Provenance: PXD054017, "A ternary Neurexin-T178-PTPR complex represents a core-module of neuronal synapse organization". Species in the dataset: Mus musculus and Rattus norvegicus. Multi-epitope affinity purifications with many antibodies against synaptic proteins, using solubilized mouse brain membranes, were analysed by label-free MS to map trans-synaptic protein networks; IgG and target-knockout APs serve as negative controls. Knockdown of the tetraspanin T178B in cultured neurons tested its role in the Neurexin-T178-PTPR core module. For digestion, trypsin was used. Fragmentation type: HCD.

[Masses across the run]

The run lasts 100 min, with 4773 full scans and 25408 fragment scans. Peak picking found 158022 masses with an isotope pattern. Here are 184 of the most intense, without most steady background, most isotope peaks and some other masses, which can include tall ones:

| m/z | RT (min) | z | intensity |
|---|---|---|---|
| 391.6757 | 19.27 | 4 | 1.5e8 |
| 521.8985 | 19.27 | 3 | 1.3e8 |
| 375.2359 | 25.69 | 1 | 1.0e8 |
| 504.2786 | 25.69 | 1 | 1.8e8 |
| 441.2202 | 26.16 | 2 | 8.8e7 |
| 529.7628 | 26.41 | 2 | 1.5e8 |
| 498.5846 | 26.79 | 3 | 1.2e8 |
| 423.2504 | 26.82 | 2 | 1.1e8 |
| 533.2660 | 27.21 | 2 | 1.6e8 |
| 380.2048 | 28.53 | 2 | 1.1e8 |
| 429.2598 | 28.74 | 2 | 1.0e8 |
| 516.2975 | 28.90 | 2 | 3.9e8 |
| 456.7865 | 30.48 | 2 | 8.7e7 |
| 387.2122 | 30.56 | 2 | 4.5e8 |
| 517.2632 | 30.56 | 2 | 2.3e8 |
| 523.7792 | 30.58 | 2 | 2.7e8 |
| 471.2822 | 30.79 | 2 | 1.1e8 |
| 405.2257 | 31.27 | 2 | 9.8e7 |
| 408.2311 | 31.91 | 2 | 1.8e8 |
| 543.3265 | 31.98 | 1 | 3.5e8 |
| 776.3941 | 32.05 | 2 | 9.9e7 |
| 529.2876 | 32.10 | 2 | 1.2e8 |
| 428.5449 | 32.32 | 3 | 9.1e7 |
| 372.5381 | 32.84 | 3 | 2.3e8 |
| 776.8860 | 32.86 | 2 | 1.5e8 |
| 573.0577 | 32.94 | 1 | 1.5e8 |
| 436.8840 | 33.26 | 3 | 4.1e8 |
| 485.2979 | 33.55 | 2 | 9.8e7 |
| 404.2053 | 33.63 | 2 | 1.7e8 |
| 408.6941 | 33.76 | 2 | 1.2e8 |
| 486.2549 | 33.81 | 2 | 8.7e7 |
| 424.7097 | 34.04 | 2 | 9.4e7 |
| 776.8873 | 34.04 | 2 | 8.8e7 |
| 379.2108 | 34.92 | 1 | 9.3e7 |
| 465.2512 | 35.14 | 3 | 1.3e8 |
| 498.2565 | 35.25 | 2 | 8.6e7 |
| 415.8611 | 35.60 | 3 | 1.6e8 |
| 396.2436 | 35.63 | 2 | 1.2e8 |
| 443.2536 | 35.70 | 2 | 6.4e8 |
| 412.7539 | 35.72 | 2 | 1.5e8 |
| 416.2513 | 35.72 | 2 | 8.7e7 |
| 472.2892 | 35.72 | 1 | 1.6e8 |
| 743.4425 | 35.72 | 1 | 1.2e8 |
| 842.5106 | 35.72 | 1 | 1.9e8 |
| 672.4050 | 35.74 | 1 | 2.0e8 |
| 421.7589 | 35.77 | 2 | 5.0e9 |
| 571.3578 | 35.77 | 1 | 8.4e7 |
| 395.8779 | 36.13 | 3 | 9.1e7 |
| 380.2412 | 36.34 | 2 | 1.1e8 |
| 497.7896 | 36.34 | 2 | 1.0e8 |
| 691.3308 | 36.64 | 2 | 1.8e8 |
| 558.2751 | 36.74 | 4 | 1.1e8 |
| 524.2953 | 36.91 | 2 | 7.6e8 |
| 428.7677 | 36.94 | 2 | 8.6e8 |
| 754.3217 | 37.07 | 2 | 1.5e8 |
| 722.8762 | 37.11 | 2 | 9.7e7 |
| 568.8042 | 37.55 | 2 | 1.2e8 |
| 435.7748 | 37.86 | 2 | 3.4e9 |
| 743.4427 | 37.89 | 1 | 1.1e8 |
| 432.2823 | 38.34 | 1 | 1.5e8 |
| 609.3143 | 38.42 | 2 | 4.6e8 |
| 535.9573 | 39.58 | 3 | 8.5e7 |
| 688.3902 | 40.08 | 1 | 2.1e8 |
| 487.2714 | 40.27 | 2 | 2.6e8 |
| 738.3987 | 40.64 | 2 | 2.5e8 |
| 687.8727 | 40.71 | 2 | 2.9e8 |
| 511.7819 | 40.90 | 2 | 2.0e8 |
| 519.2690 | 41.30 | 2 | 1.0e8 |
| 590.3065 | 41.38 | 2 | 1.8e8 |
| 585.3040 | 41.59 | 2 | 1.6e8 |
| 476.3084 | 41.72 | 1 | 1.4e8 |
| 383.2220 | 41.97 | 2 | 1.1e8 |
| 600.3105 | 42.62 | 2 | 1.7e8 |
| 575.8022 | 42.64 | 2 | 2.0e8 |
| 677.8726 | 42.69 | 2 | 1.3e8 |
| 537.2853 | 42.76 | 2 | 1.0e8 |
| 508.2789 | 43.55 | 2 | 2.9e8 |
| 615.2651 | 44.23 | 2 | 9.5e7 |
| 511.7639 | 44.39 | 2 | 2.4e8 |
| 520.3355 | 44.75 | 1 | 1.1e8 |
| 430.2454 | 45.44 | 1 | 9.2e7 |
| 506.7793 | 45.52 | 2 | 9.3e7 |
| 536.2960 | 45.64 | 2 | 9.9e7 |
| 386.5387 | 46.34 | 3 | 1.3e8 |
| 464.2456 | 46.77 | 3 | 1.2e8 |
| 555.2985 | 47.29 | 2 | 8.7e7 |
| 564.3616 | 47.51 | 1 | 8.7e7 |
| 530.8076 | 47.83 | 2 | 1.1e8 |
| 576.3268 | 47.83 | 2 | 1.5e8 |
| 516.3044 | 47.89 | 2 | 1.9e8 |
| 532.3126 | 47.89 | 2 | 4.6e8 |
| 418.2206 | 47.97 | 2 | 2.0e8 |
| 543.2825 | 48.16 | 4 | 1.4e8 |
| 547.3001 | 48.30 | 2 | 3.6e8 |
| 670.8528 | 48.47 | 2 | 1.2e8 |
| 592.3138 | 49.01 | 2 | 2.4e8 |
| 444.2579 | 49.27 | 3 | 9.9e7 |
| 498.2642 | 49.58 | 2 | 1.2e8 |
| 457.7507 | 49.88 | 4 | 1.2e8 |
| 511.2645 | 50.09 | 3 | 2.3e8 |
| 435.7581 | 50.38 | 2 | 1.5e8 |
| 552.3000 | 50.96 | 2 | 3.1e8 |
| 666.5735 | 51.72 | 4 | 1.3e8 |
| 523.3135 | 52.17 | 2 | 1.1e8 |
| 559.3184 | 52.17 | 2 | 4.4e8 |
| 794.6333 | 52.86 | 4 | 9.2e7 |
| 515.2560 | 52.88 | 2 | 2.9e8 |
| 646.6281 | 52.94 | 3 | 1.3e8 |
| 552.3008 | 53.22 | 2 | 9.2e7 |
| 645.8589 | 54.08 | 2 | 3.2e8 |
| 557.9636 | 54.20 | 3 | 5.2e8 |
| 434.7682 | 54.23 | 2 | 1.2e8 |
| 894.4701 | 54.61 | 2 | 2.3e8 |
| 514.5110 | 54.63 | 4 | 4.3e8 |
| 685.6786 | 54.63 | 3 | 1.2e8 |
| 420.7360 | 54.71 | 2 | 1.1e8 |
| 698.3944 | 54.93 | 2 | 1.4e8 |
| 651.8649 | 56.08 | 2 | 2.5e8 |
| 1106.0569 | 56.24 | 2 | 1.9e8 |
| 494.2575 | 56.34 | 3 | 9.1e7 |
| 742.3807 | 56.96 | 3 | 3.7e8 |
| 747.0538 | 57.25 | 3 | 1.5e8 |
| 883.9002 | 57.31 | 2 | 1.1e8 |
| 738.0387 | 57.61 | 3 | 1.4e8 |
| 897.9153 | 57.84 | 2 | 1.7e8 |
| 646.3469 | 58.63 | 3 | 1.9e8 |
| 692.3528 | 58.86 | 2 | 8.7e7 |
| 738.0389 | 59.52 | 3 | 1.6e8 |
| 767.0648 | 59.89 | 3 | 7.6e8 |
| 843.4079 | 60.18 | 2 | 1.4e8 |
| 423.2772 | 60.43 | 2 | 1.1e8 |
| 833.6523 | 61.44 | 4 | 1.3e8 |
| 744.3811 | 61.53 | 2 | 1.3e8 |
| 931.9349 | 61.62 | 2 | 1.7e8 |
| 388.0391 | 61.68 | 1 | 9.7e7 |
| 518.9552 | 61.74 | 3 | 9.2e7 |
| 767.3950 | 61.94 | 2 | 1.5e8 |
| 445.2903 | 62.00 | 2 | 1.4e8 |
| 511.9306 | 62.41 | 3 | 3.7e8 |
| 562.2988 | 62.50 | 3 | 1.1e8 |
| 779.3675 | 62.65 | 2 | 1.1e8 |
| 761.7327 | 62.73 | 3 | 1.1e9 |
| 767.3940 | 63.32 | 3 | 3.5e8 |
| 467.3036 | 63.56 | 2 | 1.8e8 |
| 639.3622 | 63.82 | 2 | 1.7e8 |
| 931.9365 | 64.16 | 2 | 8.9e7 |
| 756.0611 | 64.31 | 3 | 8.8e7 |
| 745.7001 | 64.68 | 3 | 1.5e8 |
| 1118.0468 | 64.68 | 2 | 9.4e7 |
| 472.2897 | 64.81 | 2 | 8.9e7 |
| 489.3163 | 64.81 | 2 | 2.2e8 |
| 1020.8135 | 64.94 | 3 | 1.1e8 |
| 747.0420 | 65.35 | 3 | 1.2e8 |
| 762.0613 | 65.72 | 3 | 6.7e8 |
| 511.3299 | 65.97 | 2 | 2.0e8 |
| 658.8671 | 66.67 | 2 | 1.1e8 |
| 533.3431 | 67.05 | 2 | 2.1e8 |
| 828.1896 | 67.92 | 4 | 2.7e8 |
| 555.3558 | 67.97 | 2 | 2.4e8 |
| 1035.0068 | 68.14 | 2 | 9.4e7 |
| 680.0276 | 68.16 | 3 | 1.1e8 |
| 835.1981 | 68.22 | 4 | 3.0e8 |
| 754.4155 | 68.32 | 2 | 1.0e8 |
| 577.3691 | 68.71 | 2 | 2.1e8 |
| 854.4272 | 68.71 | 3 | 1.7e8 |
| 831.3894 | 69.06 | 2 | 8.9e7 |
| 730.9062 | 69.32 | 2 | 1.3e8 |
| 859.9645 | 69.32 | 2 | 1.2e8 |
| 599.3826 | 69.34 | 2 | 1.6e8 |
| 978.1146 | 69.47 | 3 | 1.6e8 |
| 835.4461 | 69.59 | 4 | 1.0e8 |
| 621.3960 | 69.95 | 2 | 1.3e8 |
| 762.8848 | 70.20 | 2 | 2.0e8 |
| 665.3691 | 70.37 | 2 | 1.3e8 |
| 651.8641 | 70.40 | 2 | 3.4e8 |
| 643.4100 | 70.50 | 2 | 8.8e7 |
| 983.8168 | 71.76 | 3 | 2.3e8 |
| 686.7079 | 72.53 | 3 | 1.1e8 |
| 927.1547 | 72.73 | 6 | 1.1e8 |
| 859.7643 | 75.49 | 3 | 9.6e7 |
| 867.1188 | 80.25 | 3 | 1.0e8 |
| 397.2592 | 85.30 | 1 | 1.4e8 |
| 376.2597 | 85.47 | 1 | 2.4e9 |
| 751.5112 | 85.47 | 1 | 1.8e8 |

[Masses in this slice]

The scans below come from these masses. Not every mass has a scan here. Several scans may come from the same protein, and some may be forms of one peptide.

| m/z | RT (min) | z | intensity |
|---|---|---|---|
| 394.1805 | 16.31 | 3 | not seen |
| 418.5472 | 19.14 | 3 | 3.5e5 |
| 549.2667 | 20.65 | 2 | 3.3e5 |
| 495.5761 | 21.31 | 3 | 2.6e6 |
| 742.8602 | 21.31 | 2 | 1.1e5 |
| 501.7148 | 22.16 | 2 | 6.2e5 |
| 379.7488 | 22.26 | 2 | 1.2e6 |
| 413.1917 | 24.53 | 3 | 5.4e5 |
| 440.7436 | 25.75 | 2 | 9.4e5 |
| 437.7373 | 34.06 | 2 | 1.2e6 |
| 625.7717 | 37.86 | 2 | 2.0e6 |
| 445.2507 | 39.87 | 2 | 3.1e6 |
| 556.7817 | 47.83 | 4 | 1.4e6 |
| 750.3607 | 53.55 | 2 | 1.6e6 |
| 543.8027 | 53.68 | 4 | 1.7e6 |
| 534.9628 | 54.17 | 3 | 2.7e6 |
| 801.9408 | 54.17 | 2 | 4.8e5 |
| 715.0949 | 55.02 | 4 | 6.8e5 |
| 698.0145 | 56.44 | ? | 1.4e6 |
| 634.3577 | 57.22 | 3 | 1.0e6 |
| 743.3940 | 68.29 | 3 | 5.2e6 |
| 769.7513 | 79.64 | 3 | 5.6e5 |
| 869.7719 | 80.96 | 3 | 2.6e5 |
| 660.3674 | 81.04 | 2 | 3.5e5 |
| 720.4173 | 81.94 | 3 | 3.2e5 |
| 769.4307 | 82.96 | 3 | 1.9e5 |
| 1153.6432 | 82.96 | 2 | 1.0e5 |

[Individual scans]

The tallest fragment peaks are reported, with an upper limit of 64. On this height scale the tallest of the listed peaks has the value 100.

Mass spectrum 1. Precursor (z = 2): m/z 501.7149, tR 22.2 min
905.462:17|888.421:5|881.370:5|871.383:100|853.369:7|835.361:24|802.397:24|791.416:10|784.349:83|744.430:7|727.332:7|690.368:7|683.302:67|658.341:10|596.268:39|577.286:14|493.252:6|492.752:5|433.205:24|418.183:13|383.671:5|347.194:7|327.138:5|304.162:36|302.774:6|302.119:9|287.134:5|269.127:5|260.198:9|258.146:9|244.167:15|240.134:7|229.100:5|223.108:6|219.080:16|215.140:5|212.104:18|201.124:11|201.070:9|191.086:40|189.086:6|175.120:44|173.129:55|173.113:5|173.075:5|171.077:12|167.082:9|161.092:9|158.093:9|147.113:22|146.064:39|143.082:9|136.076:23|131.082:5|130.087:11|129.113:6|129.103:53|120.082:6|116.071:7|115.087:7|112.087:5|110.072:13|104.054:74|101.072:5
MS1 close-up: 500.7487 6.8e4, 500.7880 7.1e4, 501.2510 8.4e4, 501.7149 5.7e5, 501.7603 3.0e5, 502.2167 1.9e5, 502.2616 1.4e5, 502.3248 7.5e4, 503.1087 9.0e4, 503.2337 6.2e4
Possible sequences:
* MSTSYEER - secure, 99%
From: WD repeat-containing protein 7 (Wdr7, Q9ERH3, Rattus norvegicus)
Annotation:
104.054	M immonium
112.087	R-NH3 immonium
129.113	R immonium
136.076	Y immonium
158.093	y1-NH3+
161.092	internal ST-CO
171.077	internal ST-H2O
175.120	y1+
189.086	internal ST
191.086	a2+
201.070	b2-H2O+
219.080	b2+
287.134	y2-NH3+
302.119	b3-H2O+
304.162	y2+
383.671	y6-H2O++
433.205	y3+
596.268	y4+
683.302	y5+
784.349	y6+
853.369	y7-H2O+
871.383	y7+

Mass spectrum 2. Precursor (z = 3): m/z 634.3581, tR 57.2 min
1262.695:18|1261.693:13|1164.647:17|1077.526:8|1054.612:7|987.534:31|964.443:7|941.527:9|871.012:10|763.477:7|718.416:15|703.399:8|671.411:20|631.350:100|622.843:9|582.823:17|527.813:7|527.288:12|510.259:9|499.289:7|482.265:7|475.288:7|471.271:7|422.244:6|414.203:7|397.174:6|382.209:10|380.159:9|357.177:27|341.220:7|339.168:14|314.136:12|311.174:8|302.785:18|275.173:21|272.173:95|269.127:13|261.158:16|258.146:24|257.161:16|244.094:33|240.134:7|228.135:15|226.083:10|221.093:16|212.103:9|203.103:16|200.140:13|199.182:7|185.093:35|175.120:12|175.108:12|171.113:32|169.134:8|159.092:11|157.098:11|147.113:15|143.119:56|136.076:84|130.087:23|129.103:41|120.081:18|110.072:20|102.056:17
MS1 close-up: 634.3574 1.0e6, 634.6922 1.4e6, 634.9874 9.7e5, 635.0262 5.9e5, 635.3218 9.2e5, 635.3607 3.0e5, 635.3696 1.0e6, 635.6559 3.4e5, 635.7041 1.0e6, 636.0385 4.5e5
Possible sequences:
* AVENLIPPVQHSLLDQK - secure, 99%
From: WD repeat-containing protein 7 (Wdr7, Q9ERH3, Rattus norvegicus)
Annotation:
102.056	E immonium
110.072	H immonium
129.103	y1-H2O+
130.087	y1-NH3+
143.119	a2+
147.113	y1+
171.113	b2+
257.161	y2-H2O+
258.146	y2-NH3+
275.173	y2+
339.168	internal ENL-H2O
341.220	internal NLI
357.177	internal ENL
397.174	b4-NH3+
414.203	b4+
422.244	internal PPVQ
499.289	a5+
510.259	b5-NH3+
527.288	b5+
582.823	y10++
622.843	y11-NH3++
631.350	y11++
703.399	y6+
1164.647	y10+
1261.693	y11+
1262.695	y11+ iso1

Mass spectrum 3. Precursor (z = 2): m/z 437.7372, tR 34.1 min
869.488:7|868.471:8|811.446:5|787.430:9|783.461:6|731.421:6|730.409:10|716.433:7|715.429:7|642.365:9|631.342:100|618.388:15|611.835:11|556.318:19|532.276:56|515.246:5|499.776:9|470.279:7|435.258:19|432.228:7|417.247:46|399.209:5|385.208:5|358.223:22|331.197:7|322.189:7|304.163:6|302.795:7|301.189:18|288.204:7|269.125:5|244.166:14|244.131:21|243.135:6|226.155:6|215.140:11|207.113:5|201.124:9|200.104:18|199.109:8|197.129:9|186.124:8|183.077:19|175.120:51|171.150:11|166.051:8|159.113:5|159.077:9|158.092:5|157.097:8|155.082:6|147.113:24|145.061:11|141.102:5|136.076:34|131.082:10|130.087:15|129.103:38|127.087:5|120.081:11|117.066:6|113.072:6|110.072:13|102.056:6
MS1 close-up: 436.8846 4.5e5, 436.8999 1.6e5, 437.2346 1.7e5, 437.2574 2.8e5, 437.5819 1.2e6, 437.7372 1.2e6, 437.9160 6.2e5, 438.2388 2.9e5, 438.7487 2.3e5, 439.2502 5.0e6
Possible sequences:
* SGVVDLER - secure, 99%
From: MIA SH3 domain ER export factor 3 (Mia3, A0ABK0LMS4, Rattus norvegicus)
Annotation:
102.056	E immonium
117.066	a2+
145.061	b2+
158.092	y1-NH3+
175.120	y1+
244.131	b3+
304.163	y2+
417.247	y3+
515.246	y4-NH3+
532.276	y4+
631.342	y5+
730.409	y6+
787.430	y7+

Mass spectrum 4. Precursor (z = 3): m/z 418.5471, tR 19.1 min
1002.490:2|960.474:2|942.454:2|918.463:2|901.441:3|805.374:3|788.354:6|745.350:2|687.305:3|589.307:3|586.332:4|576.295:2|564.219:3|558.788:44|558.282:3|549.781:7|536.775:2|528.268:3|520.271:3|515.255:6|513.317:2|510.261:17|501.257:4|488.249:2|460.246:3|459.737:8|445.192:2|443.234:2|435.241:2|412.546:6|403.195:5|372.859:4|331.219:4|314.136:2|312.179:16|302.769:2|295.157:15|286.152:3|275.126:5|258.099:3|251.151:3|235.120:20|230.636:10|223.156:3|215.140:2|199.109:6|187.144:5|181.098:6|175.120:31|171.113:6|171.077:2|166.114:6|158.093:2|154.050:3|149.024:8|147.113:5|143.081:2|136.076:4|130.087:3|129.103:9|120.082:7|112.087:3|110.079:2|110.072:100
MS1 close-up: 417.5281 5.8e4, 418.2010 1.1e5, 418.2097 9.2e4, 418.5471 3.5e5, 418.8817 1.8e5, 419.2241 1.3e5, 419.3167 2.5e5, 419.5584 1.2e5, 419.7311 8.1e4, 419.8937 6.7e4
Possible sequences:
* HPTITDEERR - secure, 99%
From: Vesicular glutamate transporter 2 (Slc17a6, Q9JI12, Rattus norvegicus)
Annotation:
110.072	H immonium
112.087	R-NH3 immonium
158.093	y1-NH3+
166.114	y2++
171.113	internal PT-CO
175.120	y1+
181.098	internal PT-H2O
187.144	internal TI-CO
199.109	internal PT
215.140	internal TI
230.636	y3++
235.120	b2+
286.152	y4-H2O++
295.157	y4++
331.219	y2+
372.859	y9+++
403.195	y6++
412.546	p-H2O+++
443.234	y3-NH3+
459.737	y7++
501.257	y8-H2O++
510.261	y8++
528.268	internal PTITD
549.781	y9-H2O++
558.788	y9++
589.307	y4+
687.305	y5-NH3+
788.354	y6-NH3+
901.441	y7-NH3+
918.463	y7+
1002.490	y8-NH3+

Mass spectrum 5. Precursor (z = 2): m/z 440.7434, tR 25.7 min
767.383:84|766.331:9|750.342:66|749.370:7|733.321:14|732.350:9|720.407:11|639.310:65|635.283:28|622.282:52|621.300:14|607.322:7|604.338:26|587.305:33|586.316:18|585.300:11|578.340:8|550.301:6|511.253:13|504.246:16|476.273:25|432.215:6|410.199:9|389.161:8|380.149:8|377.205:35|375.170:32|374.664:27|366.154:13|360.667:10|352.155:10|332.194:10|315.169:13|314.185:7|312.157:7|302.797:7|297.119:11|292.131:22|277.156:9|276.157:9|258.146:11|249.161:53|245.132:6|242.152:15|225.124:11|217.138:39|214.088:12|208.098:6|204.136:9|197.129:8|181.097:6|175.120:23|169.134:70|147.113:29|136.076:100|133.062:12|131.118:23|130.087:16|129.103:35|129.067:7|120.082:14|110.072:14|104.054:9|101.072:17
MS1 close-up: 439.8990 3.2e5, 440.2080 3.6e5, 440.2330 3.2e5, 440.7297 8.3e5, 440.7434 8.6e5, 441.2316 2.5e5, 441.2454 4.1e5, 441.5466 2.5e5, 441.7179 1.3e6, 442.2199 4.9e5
Possible sequences:
* IYQVTEK - secure, 99%
From: MIA SH3 domain ER export factor 3 (Mia3, A0ABK0LMS4, Rattus norvegicus)
Annotation:
101.072	Q immonium
129.103	y1-H2O+
130.087	y1-NH3+
136.076	Y immonium
147.113	y1+
249.161	a2+
258.146	y2-H2O+
276.157	y2+
277.156	b2+
377.205	y3+
476.273	y4+
586.316	y5-H2O+
587.305	y5-NH3+
604.338	y5+

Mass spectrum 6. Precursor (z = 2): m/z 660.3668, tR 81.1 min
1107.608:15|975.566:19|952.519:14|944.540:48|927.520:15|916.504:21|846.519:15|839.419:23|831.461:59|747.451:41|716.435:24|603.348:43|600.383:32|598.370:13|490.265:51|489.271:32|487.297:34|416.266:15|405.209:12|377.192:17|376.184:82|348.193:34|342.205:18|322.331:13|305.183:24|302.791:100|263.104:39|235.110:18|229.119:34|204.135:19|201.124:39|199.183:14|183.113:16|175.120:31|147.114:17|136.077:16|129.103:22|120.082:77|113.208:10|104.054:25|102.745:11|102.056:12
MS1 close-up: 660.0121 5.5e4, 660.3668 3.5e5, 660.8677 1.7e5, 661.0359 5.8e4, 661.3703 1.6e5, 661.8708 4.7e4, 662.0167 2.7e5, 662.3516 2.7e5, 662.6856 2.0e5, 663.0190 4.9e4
Possible sequences:
* [Formyl]-SFLLDLLNATGK - favoured, 80%
* S[Formyl]FLLDLLNATGK - outside chance, 5%
From: ATP-dependent RNA helicase DDX3X (Ddx3x, Q62167, Mus musculus) (or a close relative)
Annotation (best match):
120.082	F immonium
129.103	y1-H2O+
147.114	y1+
201.124	internal LD-CO
204.135	y2+
229.119	internal LD
235.110	a2+
263.104	b2+
305.183	y3+
342.205	internal LLD
348.193	a3+
376.184	b3+
489.271	b4+
490.265	y5+
603.348	y6+
716.435	y7+
831.461	y8+
927.520	y9-NH3+
944.540	y9+

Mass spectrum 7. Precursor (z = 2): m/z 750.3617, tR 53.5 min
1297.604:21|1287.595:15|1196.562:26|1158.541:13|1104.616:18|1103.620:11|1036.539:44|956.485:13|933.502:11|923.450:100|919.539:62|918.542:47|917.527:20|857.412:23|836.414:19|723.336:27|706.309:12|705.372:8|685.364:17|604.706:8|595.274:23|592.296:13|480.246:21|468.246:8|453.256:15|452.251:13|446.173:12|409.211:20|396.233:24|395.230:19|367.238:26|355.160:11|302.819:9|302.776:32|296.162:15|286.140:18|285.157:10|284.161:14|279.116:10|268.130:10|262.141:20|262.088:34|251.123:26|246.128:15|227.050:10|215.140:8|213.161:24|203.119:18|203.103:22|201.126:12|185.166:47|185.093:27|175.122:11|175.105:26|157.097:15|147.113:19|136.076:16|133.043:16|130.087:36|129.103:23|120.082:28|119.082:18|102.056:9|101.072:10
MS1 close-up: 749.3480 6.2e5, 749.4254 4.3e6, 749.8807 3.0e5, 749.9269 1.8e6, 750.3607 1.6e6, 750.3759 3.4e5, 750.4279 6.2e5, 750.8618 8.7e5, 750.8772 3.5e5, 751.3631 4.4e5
Possible sequences:
* TTTC[Carbamidomethyl]ISLQDAFDK - secure, 99%
From: WD repeat-containing protein 7 (Wdr7, Q9ERH3, Rattus norvegicus)
Annotation:
101.072	Q immonium
120.082	F immonium
129.103	y1-H2O+
130.087	y1-NH3+
133.043	C(cam) immonium
147.113	y1+
175.105	a2+
185.093	b2-H2O+
203.103	b2+
262.141	y2+
286.140	b3-H2O+
409.211	y3+
446.173	b4-H2O+
480.246	y4+
595.274	y5+
706.309	y6-NH3+
723.336	y6+
836.414	y7+
923.450	y8+
1036.539	y9+
1196.562	y10+
1297.604	y11+

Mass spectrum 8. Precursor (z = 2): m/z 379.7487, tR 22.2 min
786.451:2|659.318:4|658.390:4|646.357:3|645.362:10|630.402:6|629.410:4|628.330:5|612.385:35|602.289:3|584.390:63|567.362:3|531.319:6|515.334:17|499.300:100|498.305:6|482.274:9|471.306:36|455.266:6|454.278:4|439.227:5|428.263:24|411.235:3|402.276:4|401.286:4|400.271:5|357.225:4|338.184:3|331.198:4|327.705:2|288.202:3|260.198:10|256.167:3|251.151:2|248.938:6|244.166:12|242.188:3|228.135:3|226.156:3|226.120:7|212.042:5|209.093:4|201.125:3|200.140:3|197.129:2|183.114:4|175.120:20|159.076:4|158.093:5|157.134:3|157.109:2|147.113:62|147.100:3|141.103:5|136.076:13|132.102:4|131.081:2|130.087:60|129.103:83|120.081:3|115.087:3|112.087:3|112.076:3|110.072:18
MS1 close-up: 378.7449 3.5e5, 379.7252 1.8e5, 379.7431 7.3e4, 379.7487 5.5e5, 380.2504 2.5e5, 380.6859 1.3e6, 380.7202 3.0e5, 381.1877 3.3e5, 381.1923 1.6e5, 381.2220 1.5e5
Possible sequences:
* RSLAALK - probable, 95%
From: WD repeat-containing protein 7 (Wdr7, Q9ERH3, Rattus norvegicus)
Annotation:
112.087	R-NH3 immonium
129.103	y1-H2O+
130.087	y1-NH3+
147.113	y1+
183.114	internal SL-H2O
201.125	internal SL
242.188	y2-H2O+
256.167	internal LAA
260.198	y2+
357.225	b3+
400.271	a4+
402.276	y4+
411.235	b4-NH3+
428.263	b4+
471.306	a5+
482.274	b5-NH3+
499.300	b5+
584.390	a6+
612.385	b6+

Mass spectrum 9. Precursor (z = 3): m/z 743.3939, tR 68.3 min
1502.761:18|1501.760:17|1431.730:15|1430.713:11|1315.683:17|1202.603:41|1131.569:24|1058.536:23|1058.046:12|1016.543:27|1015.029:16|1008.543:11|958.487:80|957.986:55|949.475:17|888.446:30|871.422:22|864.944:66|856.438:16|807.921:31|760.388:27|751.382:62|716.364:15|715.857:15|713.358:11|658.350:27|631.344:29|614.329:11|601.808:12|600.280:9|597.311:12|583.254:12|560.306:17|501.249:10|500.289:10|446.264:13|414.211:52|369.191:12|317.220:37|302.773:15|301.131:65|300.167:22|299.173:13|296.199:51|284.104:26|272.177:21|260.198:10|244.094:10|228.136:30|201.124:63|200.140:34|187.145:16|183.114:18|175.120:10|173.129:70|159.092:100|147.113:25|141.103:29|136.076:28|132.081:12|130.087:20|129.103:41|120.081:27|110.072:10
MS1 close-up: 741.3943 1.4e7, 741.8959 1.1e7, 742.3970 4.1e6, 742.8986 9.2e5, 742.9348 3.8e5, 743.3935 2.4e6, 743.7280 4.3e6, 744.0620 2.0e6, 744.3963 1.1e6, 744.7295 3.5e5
Possible sequences:
* LSIWNIADIADKQEANEGLK - secure, 99%
From: WD repeat-containing protein 7 (Wdr7, Q9ERH3, Rattus norvegicus)
Annotation:
129.103	y1-H2O+
130.087	y1-NH3+
147.113	y1+
159.092	W immonium
173.129	a2+
183.114	b2-H2O+
200.140	internal NI-CO
201.124	b2+
228.136	internal NI
244.094	internal NE
260.198	y2+
296.199	b3-H2O+
299.173	internal NIA
301.131	internal WN
317.220	y3+
446.264	y4+
500.289	b4+
501.249	internal SIWN
560.306	y5+
597.311	b5-NH3+
601.808	y11++
614.329	b5+
631.344	y6+
658.350	y12++
715.857	y13++
716.364	y13++ iso1
751.382	y14++
760.388	y7+
807.921	y15++
856.438	y16-NH3++
864.944	y16++
871.422	y8-NH3+
888.446	y8+
949.475	y17-NH3++
957.986	y17++
958.487	y17++ iso1
1016.543	y9+
1058.046	y19++
1131.569	y10+
1202.603	y11+
1315.683	y12+
1430.713	y13+
1501.760	y14+
1502.761	y14+ iso1

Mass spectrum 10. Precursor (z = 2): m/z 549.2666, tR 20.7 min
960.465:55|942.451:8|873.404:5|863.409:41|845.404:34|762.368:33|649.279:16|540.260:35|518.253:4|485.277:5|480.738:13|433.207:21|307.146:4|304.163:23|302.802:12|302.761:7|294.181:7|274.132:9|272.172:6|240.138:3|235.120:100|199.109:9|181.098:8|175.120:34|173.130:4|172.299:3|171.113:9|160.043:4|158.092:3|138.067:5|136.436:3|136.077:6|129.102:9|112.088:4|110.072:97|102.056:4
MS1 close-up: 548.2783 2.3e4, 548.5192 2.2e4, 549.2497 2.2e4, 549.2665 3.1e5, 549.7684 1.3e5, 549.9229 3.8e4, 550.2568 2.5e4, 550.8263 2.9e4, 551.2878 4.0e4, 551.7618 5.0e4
Against scan 4, this peptide measures about 156.10 Da lighter. Shared peaks include that scan's b2+ and y1+. Moved by the same mass, divided by the ion's charge: scan 4's y4+ to 433.207 (y3+ here), y7+ to 762.368 (y6+ here), y9++ to 480.738 (y8++ here).
Possible sequences:
* HPTITDEER - secure, 99%
From: Vesicular glutamate transporter 2 (Slc17a6, Q9JI12, Rattus norvegicus)
Annotation:
102.056	E immonium
110.072	H immonium
112.088	R-NH3 immonium
158.092	y1-NH3+
171.113	internal PT-CO
175.120	y1+
181.098	internal PT-H2O
199.109	internal PT
235.120	b2+
304.163	y2+
433.207	y3+
480.738	y8++
540.260	p-H2O++
649.279	y5+
762.368	y6+
845.404	y7-H2O+
863.409	y7+
942.451	y8-H2O+
960.465	y8+

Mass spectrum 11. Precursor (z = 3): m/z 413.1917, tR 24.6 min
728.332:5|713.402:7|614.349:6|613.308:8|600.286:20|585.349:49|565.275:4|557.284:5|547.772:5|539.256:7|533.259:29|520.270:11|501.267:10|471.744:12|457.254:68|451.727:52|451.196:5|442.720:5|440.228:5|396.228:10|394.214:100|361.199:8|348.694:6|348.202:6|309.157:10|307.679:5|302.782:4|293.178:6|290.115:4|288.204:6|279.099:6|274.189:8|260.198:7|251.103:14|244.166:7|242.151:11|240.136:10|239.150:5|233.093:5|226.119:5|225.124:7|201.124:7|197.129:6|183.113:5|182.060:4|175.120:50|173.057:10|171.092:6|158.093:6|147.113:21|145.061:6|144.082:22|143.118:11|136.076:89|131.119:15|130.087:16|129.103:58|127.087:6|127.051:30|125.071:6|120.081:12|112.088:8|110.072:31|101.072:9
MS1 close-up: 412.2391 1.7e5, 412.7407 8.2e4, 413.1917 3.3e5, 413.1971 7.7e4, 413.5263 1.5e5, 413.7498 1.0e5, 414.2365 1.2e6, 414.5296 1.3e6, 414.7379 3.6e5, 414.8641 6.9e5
Possible sequences:
* GDYDGIGGRGDR - probable, 90%
From: ATP-dependent RNA helicase DDX3X (Ddx3x, Q62167, Mus musculus)
Annotation:
112.088	R-NH3 immonium
136.076	Y immonium
145.061	a2+
158.093	y1-NH3+
173.057	b2+
175.120	y1+
309.157	y6++
394.214	y8++
442.720	y9-H2O++
451.727	y9++
533.259	y10++
600.286	y6-NH3+

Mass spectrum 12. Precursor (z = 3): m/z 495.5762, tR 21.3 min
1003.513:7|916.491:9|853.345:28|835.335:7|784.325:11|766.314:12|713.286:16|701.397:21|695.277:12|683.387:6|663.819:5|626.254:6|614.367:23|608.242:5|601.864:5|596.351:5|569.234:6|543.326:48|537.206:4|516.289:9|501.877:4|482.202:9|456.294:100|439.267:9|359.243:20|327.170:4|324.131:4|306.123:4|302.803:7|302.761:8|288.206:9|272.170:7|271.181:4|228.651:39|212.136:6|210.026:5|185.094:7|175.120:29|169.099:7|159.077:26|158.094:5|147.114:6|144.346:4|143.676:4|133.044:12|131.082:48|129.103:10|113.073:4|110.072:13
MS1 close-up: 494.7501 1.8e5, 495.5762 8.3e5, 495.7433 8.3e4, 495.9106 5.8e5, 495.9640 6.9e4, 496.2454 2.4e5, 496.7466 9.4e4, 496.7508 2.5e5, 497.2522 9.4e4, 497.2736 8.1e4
Possible sequences:
* SAADHSGSASASPALR - secure, 99%
From: WD repeat-containing protein 7 (Wdr7, Q9ERH3, Rattus norvegicus)
Annotation:
110.072	H immonium
131.082	a2+
158.094	y1-NH3+
159.077	b2+
169.099	internal PA
175.120	y1+
185.094	internal SP
228.651	y4++
271.181	y2-NH3+
272.170	y5++
288.206	y2+
324.131	internal ADH
327.170	internal ASPA
359.243	y3+
439.267	y4-NH3+
456.294	y4+
482.202	b5+
543.326	y5+
569.234	b6+
596.351	y6-H2O+
608.242	b7-H2O+
614.367	y6+
626.254	b7+
663.819	y14++
683.387	y7-H2O+
695.277	b8-H2O+
701.397	y7+
713.286	b8+
766.314	b9-H2O+
784.325	b9+
853.345	b10-H2O+
916.491	y10+
1003.513	y11+

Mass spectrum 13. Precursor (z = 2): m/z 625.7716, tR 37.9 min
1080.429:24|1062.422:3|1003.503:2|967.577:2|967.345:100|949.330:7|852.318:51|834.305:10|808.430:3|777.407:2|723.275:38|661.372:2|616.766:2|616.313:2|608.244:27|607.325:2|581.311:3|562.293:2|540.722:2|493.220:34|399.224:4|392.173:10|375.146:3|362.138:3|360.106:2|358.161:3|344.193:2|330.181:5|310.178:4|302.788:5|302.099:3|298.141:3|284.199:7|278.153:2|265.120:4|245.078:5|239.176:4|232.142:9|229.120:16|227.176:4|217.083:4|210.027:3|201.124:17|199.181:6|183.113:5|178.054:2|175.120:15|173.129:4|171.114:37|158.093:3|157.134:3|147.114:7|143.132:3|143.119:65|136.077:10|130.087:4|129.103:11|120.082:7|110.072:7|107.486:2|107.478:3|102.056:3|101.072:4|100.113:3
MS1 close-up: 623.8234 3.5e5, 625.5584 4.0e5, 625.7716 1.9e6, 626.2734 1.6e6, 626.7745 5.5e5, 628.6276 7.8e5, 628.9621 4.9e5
Possible sequences:
* GLLDEDDTC[Carbamidomethyl]GR - secure, 99%
From: Junction plakoglobin (Jup, Q6P0K8, Rattus norvegicus)
Annotation:
102.056	E immonium
143.119	a2+
158.093	y1-NH3+
171.114	b2+
175.120	y1+
199.181	internal LL-CO
201.124	internal LD-CO
217.083	internal DT
227.176	internal LL
229.120	internal LD
232.142	y2+
245.078	internal DE
284.199	b3+
358.161	internal LDE
360.106	internal DED
362.138	y6++
375.146	y3-NH3+
392.173	y3+
399.224	b4+
493.220	y4+
540.722	y9++
608.244	y5+
616.766	p-H2O++
723.275	y6+
834.305	y7-H2O+
852.318	y7+
949.330	y8-H2O+
967.345	y8+
1062.422	y9-H2O+
1080.429	y9+

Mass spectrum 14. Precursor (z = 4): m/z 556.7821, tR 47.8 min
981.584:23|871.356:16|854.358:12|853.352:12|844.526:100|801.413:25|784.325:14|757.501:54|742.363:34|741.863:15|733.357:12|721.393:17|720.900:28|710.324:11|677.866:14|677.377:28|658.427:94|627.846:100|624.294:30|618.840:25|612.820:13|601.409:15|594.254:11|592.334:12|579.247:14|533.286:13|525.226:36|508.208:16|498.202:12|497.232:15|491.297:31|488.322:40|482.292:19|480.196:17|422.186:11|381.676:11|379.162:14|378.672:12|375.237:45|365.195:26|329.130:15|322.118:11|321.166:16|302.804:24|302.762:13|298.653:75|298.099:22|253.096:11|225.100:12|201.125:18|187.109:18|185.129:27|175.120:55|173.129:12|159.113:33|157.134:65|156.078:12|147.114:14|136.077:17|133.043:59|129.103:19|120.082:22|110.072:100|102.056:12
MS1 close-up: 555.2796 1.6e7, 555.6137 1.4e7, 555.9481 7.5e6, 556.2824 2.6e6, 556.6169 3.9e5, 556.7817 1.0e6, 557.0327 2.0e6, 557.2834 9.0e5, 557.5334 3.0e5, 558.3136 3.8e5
Possible sequences:
* VQHC[Carbamidomethyl]VC[Carbamidomethyl]SVASDHSVGLLSLR - secure, 99%
From: WD repeat-containing protein 7 (Wdr7, Q9ERH3, Rattus norvegicus)
Annotation:
110.072	H immonium
133.043	C(cam) immonium
159.113	internal SV-CO
173.129	internal LS-CO
175.120	y1+
187.109	internal SV
201.125	internal LS
225.100	internal HS
253.096	internal DH
298.099	internal HC[Carbamidomethyl]
365.195	b3+
375.237	y3+
482.292	y9-H2O++
488.322	y4+
491.297	y9++
497.232	a4+
525.226	b4+
592.334	y11++
601.409	y5+
618.840	y12-H2O++
624.294	b5+
627.846	y12++
658.427	y6+
677.377	y13++
720.900	y14++
757.501	y7+
784.325	b6+
844.526	y8+
853.352	b7-H2O+
854.358	b7-H2O+ iso1
871.356	b7+
981.584	y9+

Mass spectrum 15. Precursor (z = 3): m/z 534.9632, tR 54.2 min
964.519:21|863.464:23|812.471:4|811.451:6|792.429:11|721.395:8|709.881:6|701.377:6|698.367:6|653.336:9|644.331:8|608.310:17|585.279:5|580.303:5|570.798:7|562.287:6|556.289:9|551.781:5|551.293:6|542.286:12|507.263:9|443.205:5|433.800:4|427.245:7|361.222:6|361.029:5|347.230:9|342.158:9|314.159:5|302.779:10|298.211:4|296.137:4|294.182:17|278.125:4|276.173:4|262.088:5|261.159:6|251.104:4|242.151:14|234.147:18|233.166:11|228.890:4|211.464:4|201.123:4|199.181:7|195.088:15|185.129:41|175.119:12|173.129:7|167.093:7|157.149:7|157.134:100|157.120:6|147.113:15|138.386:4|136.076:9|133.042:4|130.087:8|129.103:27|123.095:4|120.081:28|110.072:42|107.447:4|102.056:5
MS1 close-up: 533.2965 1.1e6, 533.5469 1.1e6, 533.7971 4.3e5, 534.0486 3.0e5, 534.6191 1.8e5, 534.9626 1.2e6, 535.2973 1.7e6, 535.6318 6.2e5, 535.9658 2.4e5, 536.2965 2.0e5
Possible sequences:
* ALLFGHTAAITC[Carbamidomethyl]LSK - secure, 99%
From: WD repeat-containing protein 7 (Wdr7, Q9ERH3, Rattus norvegicus)
Annotation:
110.072	H immonium
120.081	F immonium
129.103	y1-H2O+
130.087	y1-NH3+
133.042	C(cam) immonium
147.113	y1+
157.134	a2+
167.093	internal GH-CO
173.129	internal LS-CO
185.129	b2+
195.088	internal GH
201.123	internal LS
233.166	internal LF-CO
234.147	y2+
261.159	internal LF
262.088	internal TC[Carbamidomethyl]
278.125	internal GHT-H2O
296.137	internal GHT
298.211	b3+
342.158	internal FGH
347.230	y3+
443.205	internal FGHT
507.263	y4+
542.286	y10-H2O++
551.293	y10++
570.798	y11-H2O++
608.310	y5+
644.331	y12-H2O++
653.336	y12++
701.377	y13-NH3++
709.881	y13++
721.395	y6+
792.429	y7+
811.451	b8+
863.464	y8+
964.519	y9+

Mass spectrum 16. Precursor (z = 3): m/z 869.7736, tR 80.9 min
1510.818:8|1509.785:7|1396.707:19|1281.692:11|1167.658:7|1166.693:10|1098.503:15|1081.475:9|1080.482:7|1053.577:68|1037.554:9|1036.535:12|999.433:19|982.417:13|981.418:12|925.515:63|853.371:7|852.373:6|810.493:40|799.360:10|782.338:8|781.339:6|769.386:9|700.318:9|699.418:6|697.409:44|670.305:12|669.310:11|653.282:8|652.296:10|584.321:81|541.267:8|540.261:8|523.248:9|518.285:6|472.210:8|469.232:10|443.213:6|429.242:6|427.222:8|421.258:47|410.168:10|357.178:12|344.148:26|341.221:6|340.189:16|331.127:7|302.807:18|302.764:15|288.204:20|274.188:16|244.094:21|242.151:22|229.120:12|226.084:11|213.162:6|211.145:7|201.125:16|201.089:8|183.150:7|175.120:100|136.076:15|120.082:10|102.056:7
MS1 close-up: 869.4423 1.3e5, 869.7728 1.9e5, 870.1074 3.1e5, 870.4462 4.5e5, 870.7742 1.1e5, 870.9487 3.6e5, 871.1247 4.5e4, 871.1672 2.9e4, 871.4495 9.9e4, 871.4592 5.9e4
Possible sequences:
* ENSPLEEAEVLDDIQDLIYFVR - secure, 99%
From: MIA SH3 domain ER export factor 3 (Mia3, A0ABK0LMS4, Rattus norvegicus)
Annotation:
102.056	a1+
120.082	F immonium
136.076	Y immonium
175.120	y1+
183.150	internal PL-CO
201.089	internal EA
201.125	internal EV-CO
211.145	internal PL
213.162	internal VL
226.084	b2-H2O+
229.120	internal EV
242.151	internal IQ
244.094	b2+
274.188	y2+
331.127	b3+
340.189	internal PLE
344.148	internal LDD
357.178	internal DIQ
410.168	b4-H2O+
421.258	y3+
427.222	internal SPLE
469.232	internal PLEE
472.210	internal DDIQ
518.285	y8-H2O++
523.248	b5-H2O+
541.267	b5+
584.321	y4+
652.296	b6-H2O+
653.282	b6-NH3+
669.310	internal PLEEAE
670.305	b6+
697.409	y5+
781.339	b7-H2O+
799.360	b7+
810.493	y6+
852.373	b8-H2O+
853.371	b8-NH3+
925.515	y7+
981.418	b9-H2O+
982.417	b9-NH3+
999.433	b9+
1053.577	y8+
1080.482	b10-H2O+
1081.475	b10-NH3+
1098.503	b10+
1281.692	y10+
1396.707	y11+
1509.785	y12+

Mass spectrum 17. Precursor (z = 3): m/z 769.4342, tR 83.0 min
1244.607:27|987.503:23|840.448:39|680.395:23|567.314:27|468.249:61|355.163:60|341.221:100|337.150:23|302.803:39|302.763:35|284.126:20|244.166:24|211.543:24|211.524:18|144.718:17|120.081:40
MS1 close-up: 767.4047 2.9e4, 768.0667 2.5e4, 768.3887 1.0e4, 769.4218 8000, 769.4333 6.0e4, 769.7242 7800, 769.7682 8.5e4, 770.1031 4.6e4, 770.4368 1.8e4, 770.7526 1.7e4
Possible sequences:
* [Gln->pyro-Glu]-QATAIVLLGVIGAEFGAEIEPPK - probable, 90%
From: WD repeat-containing protein 7 (Wdr7, Q9ERH3, Rattus norvegicus)
Annotation:
120.081	F immonium
244.166	y2+
284.126	b3+
337.150	b4-H2O+
341.221	y3+
355.163	b4+
468.249	b5+
567.314	b6+
680.395	b7+
840.448	y8+
987.503	y9+
1244.607	y12+

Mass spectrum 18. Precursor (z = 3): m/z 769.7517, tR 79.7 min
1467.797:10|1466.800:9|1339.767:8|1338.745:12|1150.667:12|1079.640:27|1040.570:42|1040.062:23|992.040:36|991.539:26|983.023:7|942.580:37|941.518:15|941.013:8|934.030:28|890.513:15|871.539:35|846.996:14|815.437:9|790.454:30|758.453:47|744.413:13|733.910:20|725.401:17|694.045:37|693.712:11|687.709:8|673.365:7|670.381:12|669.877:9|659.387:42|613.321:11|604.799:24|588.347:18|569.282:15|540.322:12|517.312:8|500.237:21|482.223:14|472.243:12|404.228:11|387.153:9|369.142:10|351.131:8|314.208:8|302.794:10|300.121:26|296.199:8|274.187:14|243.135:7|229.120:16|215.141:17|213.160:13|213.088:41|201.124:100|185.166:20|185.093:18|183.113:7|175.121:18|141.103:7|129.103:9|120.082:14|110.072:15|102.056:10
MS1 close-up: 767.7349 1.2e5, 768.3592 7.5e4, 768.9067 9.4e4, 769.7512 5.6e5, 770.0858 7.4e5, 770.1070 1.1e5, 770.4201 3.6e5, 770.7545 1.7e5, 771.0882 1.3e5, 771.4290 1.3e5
Possible sequences:
* DLPDSSLIQSTAHAIVAAITQR - secure, 99%
From: Protein jagged-2 (Jag2, Q9QYE5, Mus musculus)
Annotation:
110.072	H immonium
175.121	y1+
185.093	internal PD-CO
185.166	internal IV-CO
201.124	a2+
213.088	internal PD
213.160	internal IV
215.141	internal IT
229.120	b2+
296.199	internal SLI-H2O
300.121	internal PDS
314.208	internal SLI
387.153	internal PDSS
404.228	y3+
500.237	internal PDSSL
517.312	y4+
540.322	y10++
588.347	y5+
613.321	internal PDSSLI
659.387	y6+
669.877	y13++
670.381	y13++ iso1
693.712	y20+++
725.401	y14-NH3++
733.910	y14++
758.453	y7+
790.454	y15++
846.996	y16++
871.539	y8+
890.513	y17++
934.030	y18++
942.580	y9+
983.023	y19-NH3++
991.539	y19++
992.040	y19++ iso1
1040.062	y20++
1040.570	y20++ iso1
1079.640	y10+
1150.667	y11+
1338.745	y13+
1466.800	y14+
1467.797	y14+ iso1

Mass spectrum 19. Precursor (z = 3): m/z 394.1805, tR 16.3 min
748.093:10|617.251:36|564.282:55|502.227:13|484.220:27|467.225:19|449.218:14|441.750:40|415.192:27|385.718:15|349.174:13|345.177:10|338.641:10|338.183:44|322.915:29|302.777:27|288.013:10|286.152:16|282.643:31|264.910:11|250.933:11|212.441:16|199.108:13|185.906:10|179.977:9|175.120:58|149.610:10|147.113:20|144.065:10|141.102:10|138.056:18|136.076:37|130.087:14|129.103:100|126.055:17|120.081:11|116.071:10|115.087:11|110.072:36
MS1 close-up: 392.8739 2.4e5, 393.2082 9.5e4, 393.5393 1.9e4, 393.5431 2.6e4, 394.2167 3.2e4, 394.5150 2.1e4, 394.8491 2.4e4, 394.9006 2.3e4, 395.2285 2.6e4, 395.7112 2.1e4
Possible sequences:
* REESDPEYR - secure, 99%
From: WD repeat-containing protein 7 (Wdr7, Q9ERH3, Rattus norvegicus)
Annotation:
136.076	Y immonium
175.120	y1+
282.643	y4++
286.152	b2+
338.183	y2+
415.192	b3+
449.218	y3-H2O+
467.225	y3+
484.220	b4-H2O+
502.227	b4+
564.282	y4+
617.251	b5+

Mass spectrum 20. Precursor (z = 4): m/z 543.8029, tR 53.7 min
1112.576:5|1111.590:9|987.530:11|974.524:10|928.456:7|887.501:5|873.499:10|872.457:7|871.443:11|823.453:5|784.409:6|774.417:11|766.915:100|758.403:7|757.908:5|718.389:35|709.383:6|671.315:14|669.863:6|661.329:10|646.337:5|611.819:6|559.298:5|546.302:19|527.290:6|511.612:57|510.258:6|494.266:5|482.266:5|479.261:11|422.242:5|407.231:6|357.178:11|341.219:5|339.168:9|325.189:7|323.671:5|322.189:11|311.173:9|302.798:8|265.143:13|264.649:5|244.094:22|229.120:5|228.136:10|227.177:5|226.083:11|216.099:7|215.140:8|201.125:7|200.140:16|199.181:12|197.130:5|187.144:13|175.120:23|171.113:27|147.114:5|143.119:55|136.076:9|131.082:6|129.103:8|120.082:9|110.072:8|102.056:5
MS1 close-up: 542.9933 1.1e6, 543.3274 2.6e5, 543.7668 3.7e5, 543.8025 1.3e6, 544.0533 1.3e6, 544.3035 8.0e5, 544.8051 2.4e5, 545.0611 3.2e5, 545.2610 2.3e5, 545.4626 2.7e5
Relative to scan 2, this peptide measures about 271.13 Da heavier. Recurring here: scan 2's b2+ and b5+. Moved by the same mass, divided by the ion's charge: scan 2's y2+ to 546.302 (y4+ here), y6+ to 974.524 (y8+ here), y10++ to 718.389 (y12++ here), y11++ to 766.915 (y13++ here).
Possible sequences:
* AVENLIPPVQHSLLDQKDR - secure, 99%
From: WD repeat-containing protein 7 (Wdr7, Q9ERH3, Rattus norvegicus)
Annotation:
102.056	E immonium
110.072	H immonium
143.119	a2+
171.113	b2+
175.120	y1+
197.130	internal PV
199.181	internal LI-CO
200.140	internal NL-CO
201.125	internal SL
216.099	internal EN-CO
226.083	internal EN-H2O
227.177	internal LI
228.136	internal NL
229.120	internal VE
244.094	internal EN
264.649	y4-H2O++
265.143	y4-NH3++
325.189	internal PVQ
339.168	internal ENL-H2O
341.219	internal NLI
357.178	internal ENL
422.242	internal PPVQ
479.261	y12+++
510.258	b5-NH3+
511.612	y13+++
527.290	b5+
546.302	y4+
559.298	internal PPVQH
611.819	y10-NH3++
646.337	internal PPVQHS
661.329	y5+
669.863	y11++
709.383	y12-H2O++
718.389	y12++
757.908	y13-H2O++
758.403	y13-NH3++
766.915	y13++
774.417	y6+
823.453	y14++
887.501	y7+
974.524	y8+
1111.590	y9+

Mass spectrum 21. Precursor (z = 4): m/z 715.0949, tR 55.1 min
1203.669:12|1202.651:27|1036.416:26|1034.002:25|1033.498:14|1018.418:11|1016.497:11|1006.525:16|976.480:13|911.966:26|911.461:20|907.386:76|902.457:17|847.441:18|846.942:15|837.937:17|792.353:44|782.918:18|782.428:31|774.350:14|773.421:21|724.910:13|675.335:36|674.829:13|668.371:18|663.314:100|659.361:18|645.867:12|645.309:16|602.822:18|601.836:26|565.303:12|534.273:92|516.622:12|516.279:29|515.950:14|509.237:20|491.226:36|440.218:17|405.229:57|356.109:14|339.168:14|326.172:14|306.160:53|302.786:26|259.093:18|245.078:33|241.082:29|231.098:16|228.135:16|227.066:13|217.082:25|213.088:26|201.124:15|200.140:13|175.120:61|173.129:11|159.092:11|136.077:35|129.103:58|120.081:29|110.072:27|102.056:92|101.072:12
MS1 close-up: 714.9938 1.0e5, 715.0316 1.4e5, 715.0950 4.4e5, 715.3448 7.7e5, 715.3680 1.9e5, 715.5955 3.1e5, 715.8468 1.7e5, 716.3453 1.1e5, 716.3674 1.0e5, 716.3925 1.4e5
Possible sequences:
* ETIKENIKEHLLDEEEDEEEVMR - secure, 99%
From: WD repeat-containing protein 7 (Wdr7, Q9ERH3, Rattus norvegicus)
Annotation:
102.056	a1+
110.072	H immonium
175.120	y1+
200.140	internal NI-CO
213.088	b2-H2O+
217.082	internal DE-CO
227.066	internal DE-H2O
228.135	internal NI
231.098	b2+
241.082	internal EE-H2O
245.078	internal DE
259.093	internal EE
306.160	y2+
326.172	b3-H2O+
405.229	y3+
534.273	y4+
602.822	b10-H2O++
645.309	y5-H2O+
659.361	b11-H2O++
663.314	y5+
668.371	b11++
724.910	b12++
773.421	b13-H2O++
774.350	y6-H2O+
782.428	b13++
792.353	y6+
837.937	b14-H2O++
846.942	b14++
847.441	b14++ iso1
902.457	b15-H2O++
907.386	y7+
911.461	b15++
911.966	b15++ iso1
1018.418	y8-H2O+
1033.498	b17++
1034.002	b17++ iso1
1036.416	y8+

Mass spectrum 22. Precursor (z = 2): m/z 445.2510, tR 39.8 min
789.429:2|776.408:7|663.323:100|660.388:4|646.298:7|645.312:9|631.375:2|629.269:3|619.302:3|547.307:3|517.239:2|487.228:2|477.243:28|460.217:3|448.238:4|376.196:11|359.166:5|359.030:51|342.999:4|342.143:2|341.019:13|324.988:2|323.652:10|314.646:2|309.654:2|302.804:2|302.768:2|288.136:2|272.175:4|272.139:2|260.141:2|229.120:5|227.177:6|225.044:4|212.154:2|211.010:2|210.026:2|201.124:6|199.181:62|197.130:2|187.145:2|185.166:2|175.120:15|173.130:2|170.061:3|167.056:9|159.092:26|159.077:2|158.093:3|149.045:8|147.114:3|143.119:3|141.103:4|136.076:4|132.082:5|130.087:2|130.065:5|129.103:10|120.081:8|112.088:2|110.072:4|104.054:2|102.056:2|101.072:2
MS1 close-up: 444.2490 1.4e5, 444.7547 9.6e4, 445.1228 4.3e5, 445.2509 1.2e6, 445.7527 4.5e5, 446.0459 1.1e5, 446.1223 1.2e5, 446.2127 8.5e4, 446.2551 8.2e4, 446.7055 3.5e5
Possible sequences:
* LIWTSNR - secure, 99%
From: WD repeat-containing protein 7 (Wdr7, Q9ERH3, Rattus norvegicus)
Annotation:
112.088	R-NH3 immonium
158.093	y1-NH3+
159.092	W immonium
175.120	y1+
199.181	a2+
227.177	b2+
260.141	internal WT-CO
272.139	y2-NH3+
288.136	internal WT
323.652	y5-NH3++
359.166	y3-NH3+
376.196	y3+
460.217	y4-NH3+
477.243	y4+
645.312	y5-H2O+
646.298	y5-NH3+
663.323	y5+
776.408	y6+

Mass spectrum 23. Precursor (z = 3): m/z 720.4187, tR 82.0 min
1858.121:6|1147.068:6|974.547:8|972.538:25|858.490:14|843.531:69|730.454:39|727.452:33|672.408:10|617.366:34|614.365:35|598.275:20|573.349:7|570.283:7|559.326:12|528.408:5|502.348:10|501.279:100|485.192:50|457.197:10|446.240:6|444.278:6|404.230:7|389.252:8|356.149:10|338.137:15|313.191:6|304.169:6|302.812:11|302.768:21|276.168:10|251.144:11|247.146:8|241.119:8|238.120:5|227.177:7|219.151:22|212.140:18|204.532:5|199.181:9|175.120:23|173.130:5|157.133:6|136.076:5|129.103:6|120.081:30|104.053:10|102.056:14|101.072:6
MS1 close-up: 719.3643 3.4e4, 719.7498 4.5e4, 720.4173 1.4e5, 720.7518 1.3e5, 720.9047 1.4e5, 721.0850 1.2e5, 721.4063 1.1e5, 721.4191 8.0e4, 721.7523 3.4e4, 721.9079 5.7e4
Possible sequences:
* VFGAAILLTSTLNMLIPSAAR - secure, 99%
From: Vesicular glutamate transporter 2 (Slc17a6, Q9JI12, Rattus norvegicus)
Annotation:
104.053	M immonium
120.081	F immonium
175.120	y1+
199.181	internal IL-CO
219.151	a2+
227.177	internal IL
247.146	b2+
251.144	y5++
276.168	a3+
304.169	b3+
313.191	internal GAAI
404.230	y4+
446.240	b5+
501.279	y5+
559.326	b6+
614.365	y6+
672.408	b7+
727.452	y7+
858.490	y8+
972.538	y9+

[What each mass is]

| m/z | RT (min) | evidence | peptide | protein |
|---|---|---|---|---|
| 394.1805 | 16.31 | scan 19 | REESDPEYR | Wdr7 |
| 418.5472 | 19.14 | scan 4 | HPTITDEERR | Slc17a6 |
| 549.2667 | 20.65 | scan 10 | HPTITDEER | Slc17a6 |
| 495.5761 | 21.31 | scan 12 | SAADHSGSASASPALR | Wdr7 |
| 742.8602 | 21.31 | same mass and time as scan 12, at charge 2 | SAADHSGSASASPALR | Wdr7 |
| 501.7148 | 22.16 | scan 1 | MSTSYEER | Wdr7 |
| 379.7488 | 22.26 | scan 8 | RSLAALK | Wdr7 |
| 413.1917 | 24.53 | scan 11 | GDYDGIGGRGDR | Ddx3x |
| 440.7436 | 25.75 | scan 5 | IYQVTEK | Mia3 |
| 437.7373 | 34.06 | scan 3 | SGVVDLER | Mia3 |
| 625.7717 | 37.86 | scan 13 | GLLDEDDTC[Carbamidomethyl]GR | Jup |
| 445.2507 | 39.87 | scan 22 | LIWTSNR | Wdr7 |
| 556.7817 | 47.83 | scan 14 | VQHC[Carbamidomethyl]VC[Carbamidomethyl]SVASDHSVGLLSLR | Wdr7 |
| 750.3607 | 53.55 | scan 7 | TTTC[Carbamidomethyl]ISLQDAFDK | Wdr7 |
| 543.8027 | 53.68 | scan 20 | AVENLIPPVQHSLLDQKDR | Wdr7 |
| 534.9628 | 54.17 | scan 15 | ALLFGHTAAITC[Carbamidomethyl]LSK | Wdr7 |
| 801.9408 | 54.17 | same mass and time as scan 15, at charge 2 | ALLFGHTAAITC[Carbamidomethyl]LSK | Wdr7 |
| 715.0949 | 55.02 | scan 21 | ETIKENIKEHLLDEEEDEEEVMR | Wdr7 |
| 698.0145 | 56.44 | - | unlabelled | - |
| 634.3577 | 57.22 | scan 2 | AVENLIPPVQHSLLDQK | Wdr7 |
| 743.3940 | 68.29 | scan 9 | LSIWNIADIADKQEANEGLK | Wdr7 |
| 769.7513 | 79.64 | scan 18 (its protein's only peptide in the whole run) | DLPDSSLIQSTAHAIVAAITQR | Jag2 (rests on one peptide) |
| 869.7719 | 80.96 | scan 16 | ENSPLEEAEVLDDIQDLIYFVR | Mia3 |
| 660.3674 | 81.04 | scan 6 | [Formyl]-SFLLDLLNATGK (site uncertain) | Ddx3x (or a close relative) |
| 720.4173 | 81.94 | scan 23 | VFGAAILLTSTLNMLIPSAAR | Slc17a6 |
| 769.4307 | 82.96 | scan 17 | [Gln->pyro-Glu]-QATAIVLLGVIGAEFGAEIEPPK | Wdr7 |
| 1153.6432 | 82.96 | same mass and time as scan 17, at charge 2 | [Gln->pyro-Glu]-QATAIVLLGVIGAEFGAEIEPPK | Wdr7 |

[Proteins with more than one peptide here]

- Scans 1, 2, 7, 8, 9, 12, 14, 15, 17, 19, 20, 21 and 22: 13 peptides of WD repeat-containing protein 7 (Wdr7, Q9ERH3, Rattus norvegicus). These scans cover residues 58-72, 303-321, 353-385, 529-548, 635-641, 748-770, 773-781, 958-973, 1111-1118, 1121-1143 and 1466-1472 of its 1488 residues.
- Scans 3, 5 and 16: 3 peptides of MIA SH3 domain ER export factor 3 (Mia3, A0ABK0LMS4, Rattus norvegicus). These scans cover residues 394-401, 996-1017 and 1274-1280 of its 1968 residues.
- Scans 4, 10 and 23: 3 peptides of Vesicular glutamate transporter 2 (Slc17a6, Q9JI12, Rattus norvegicus). These scans cover residues 154-174 and 271-280 of its 582 residues.
- Scans 6 and 11: 2 peptides of ATP-dependent RNA helicase DDX3X (Ddx3x, Q62167, Mus musculus). These scans cover residues 102-113 and 429-440 of its 662 residues. 1 of the peptides could also come from a close relative.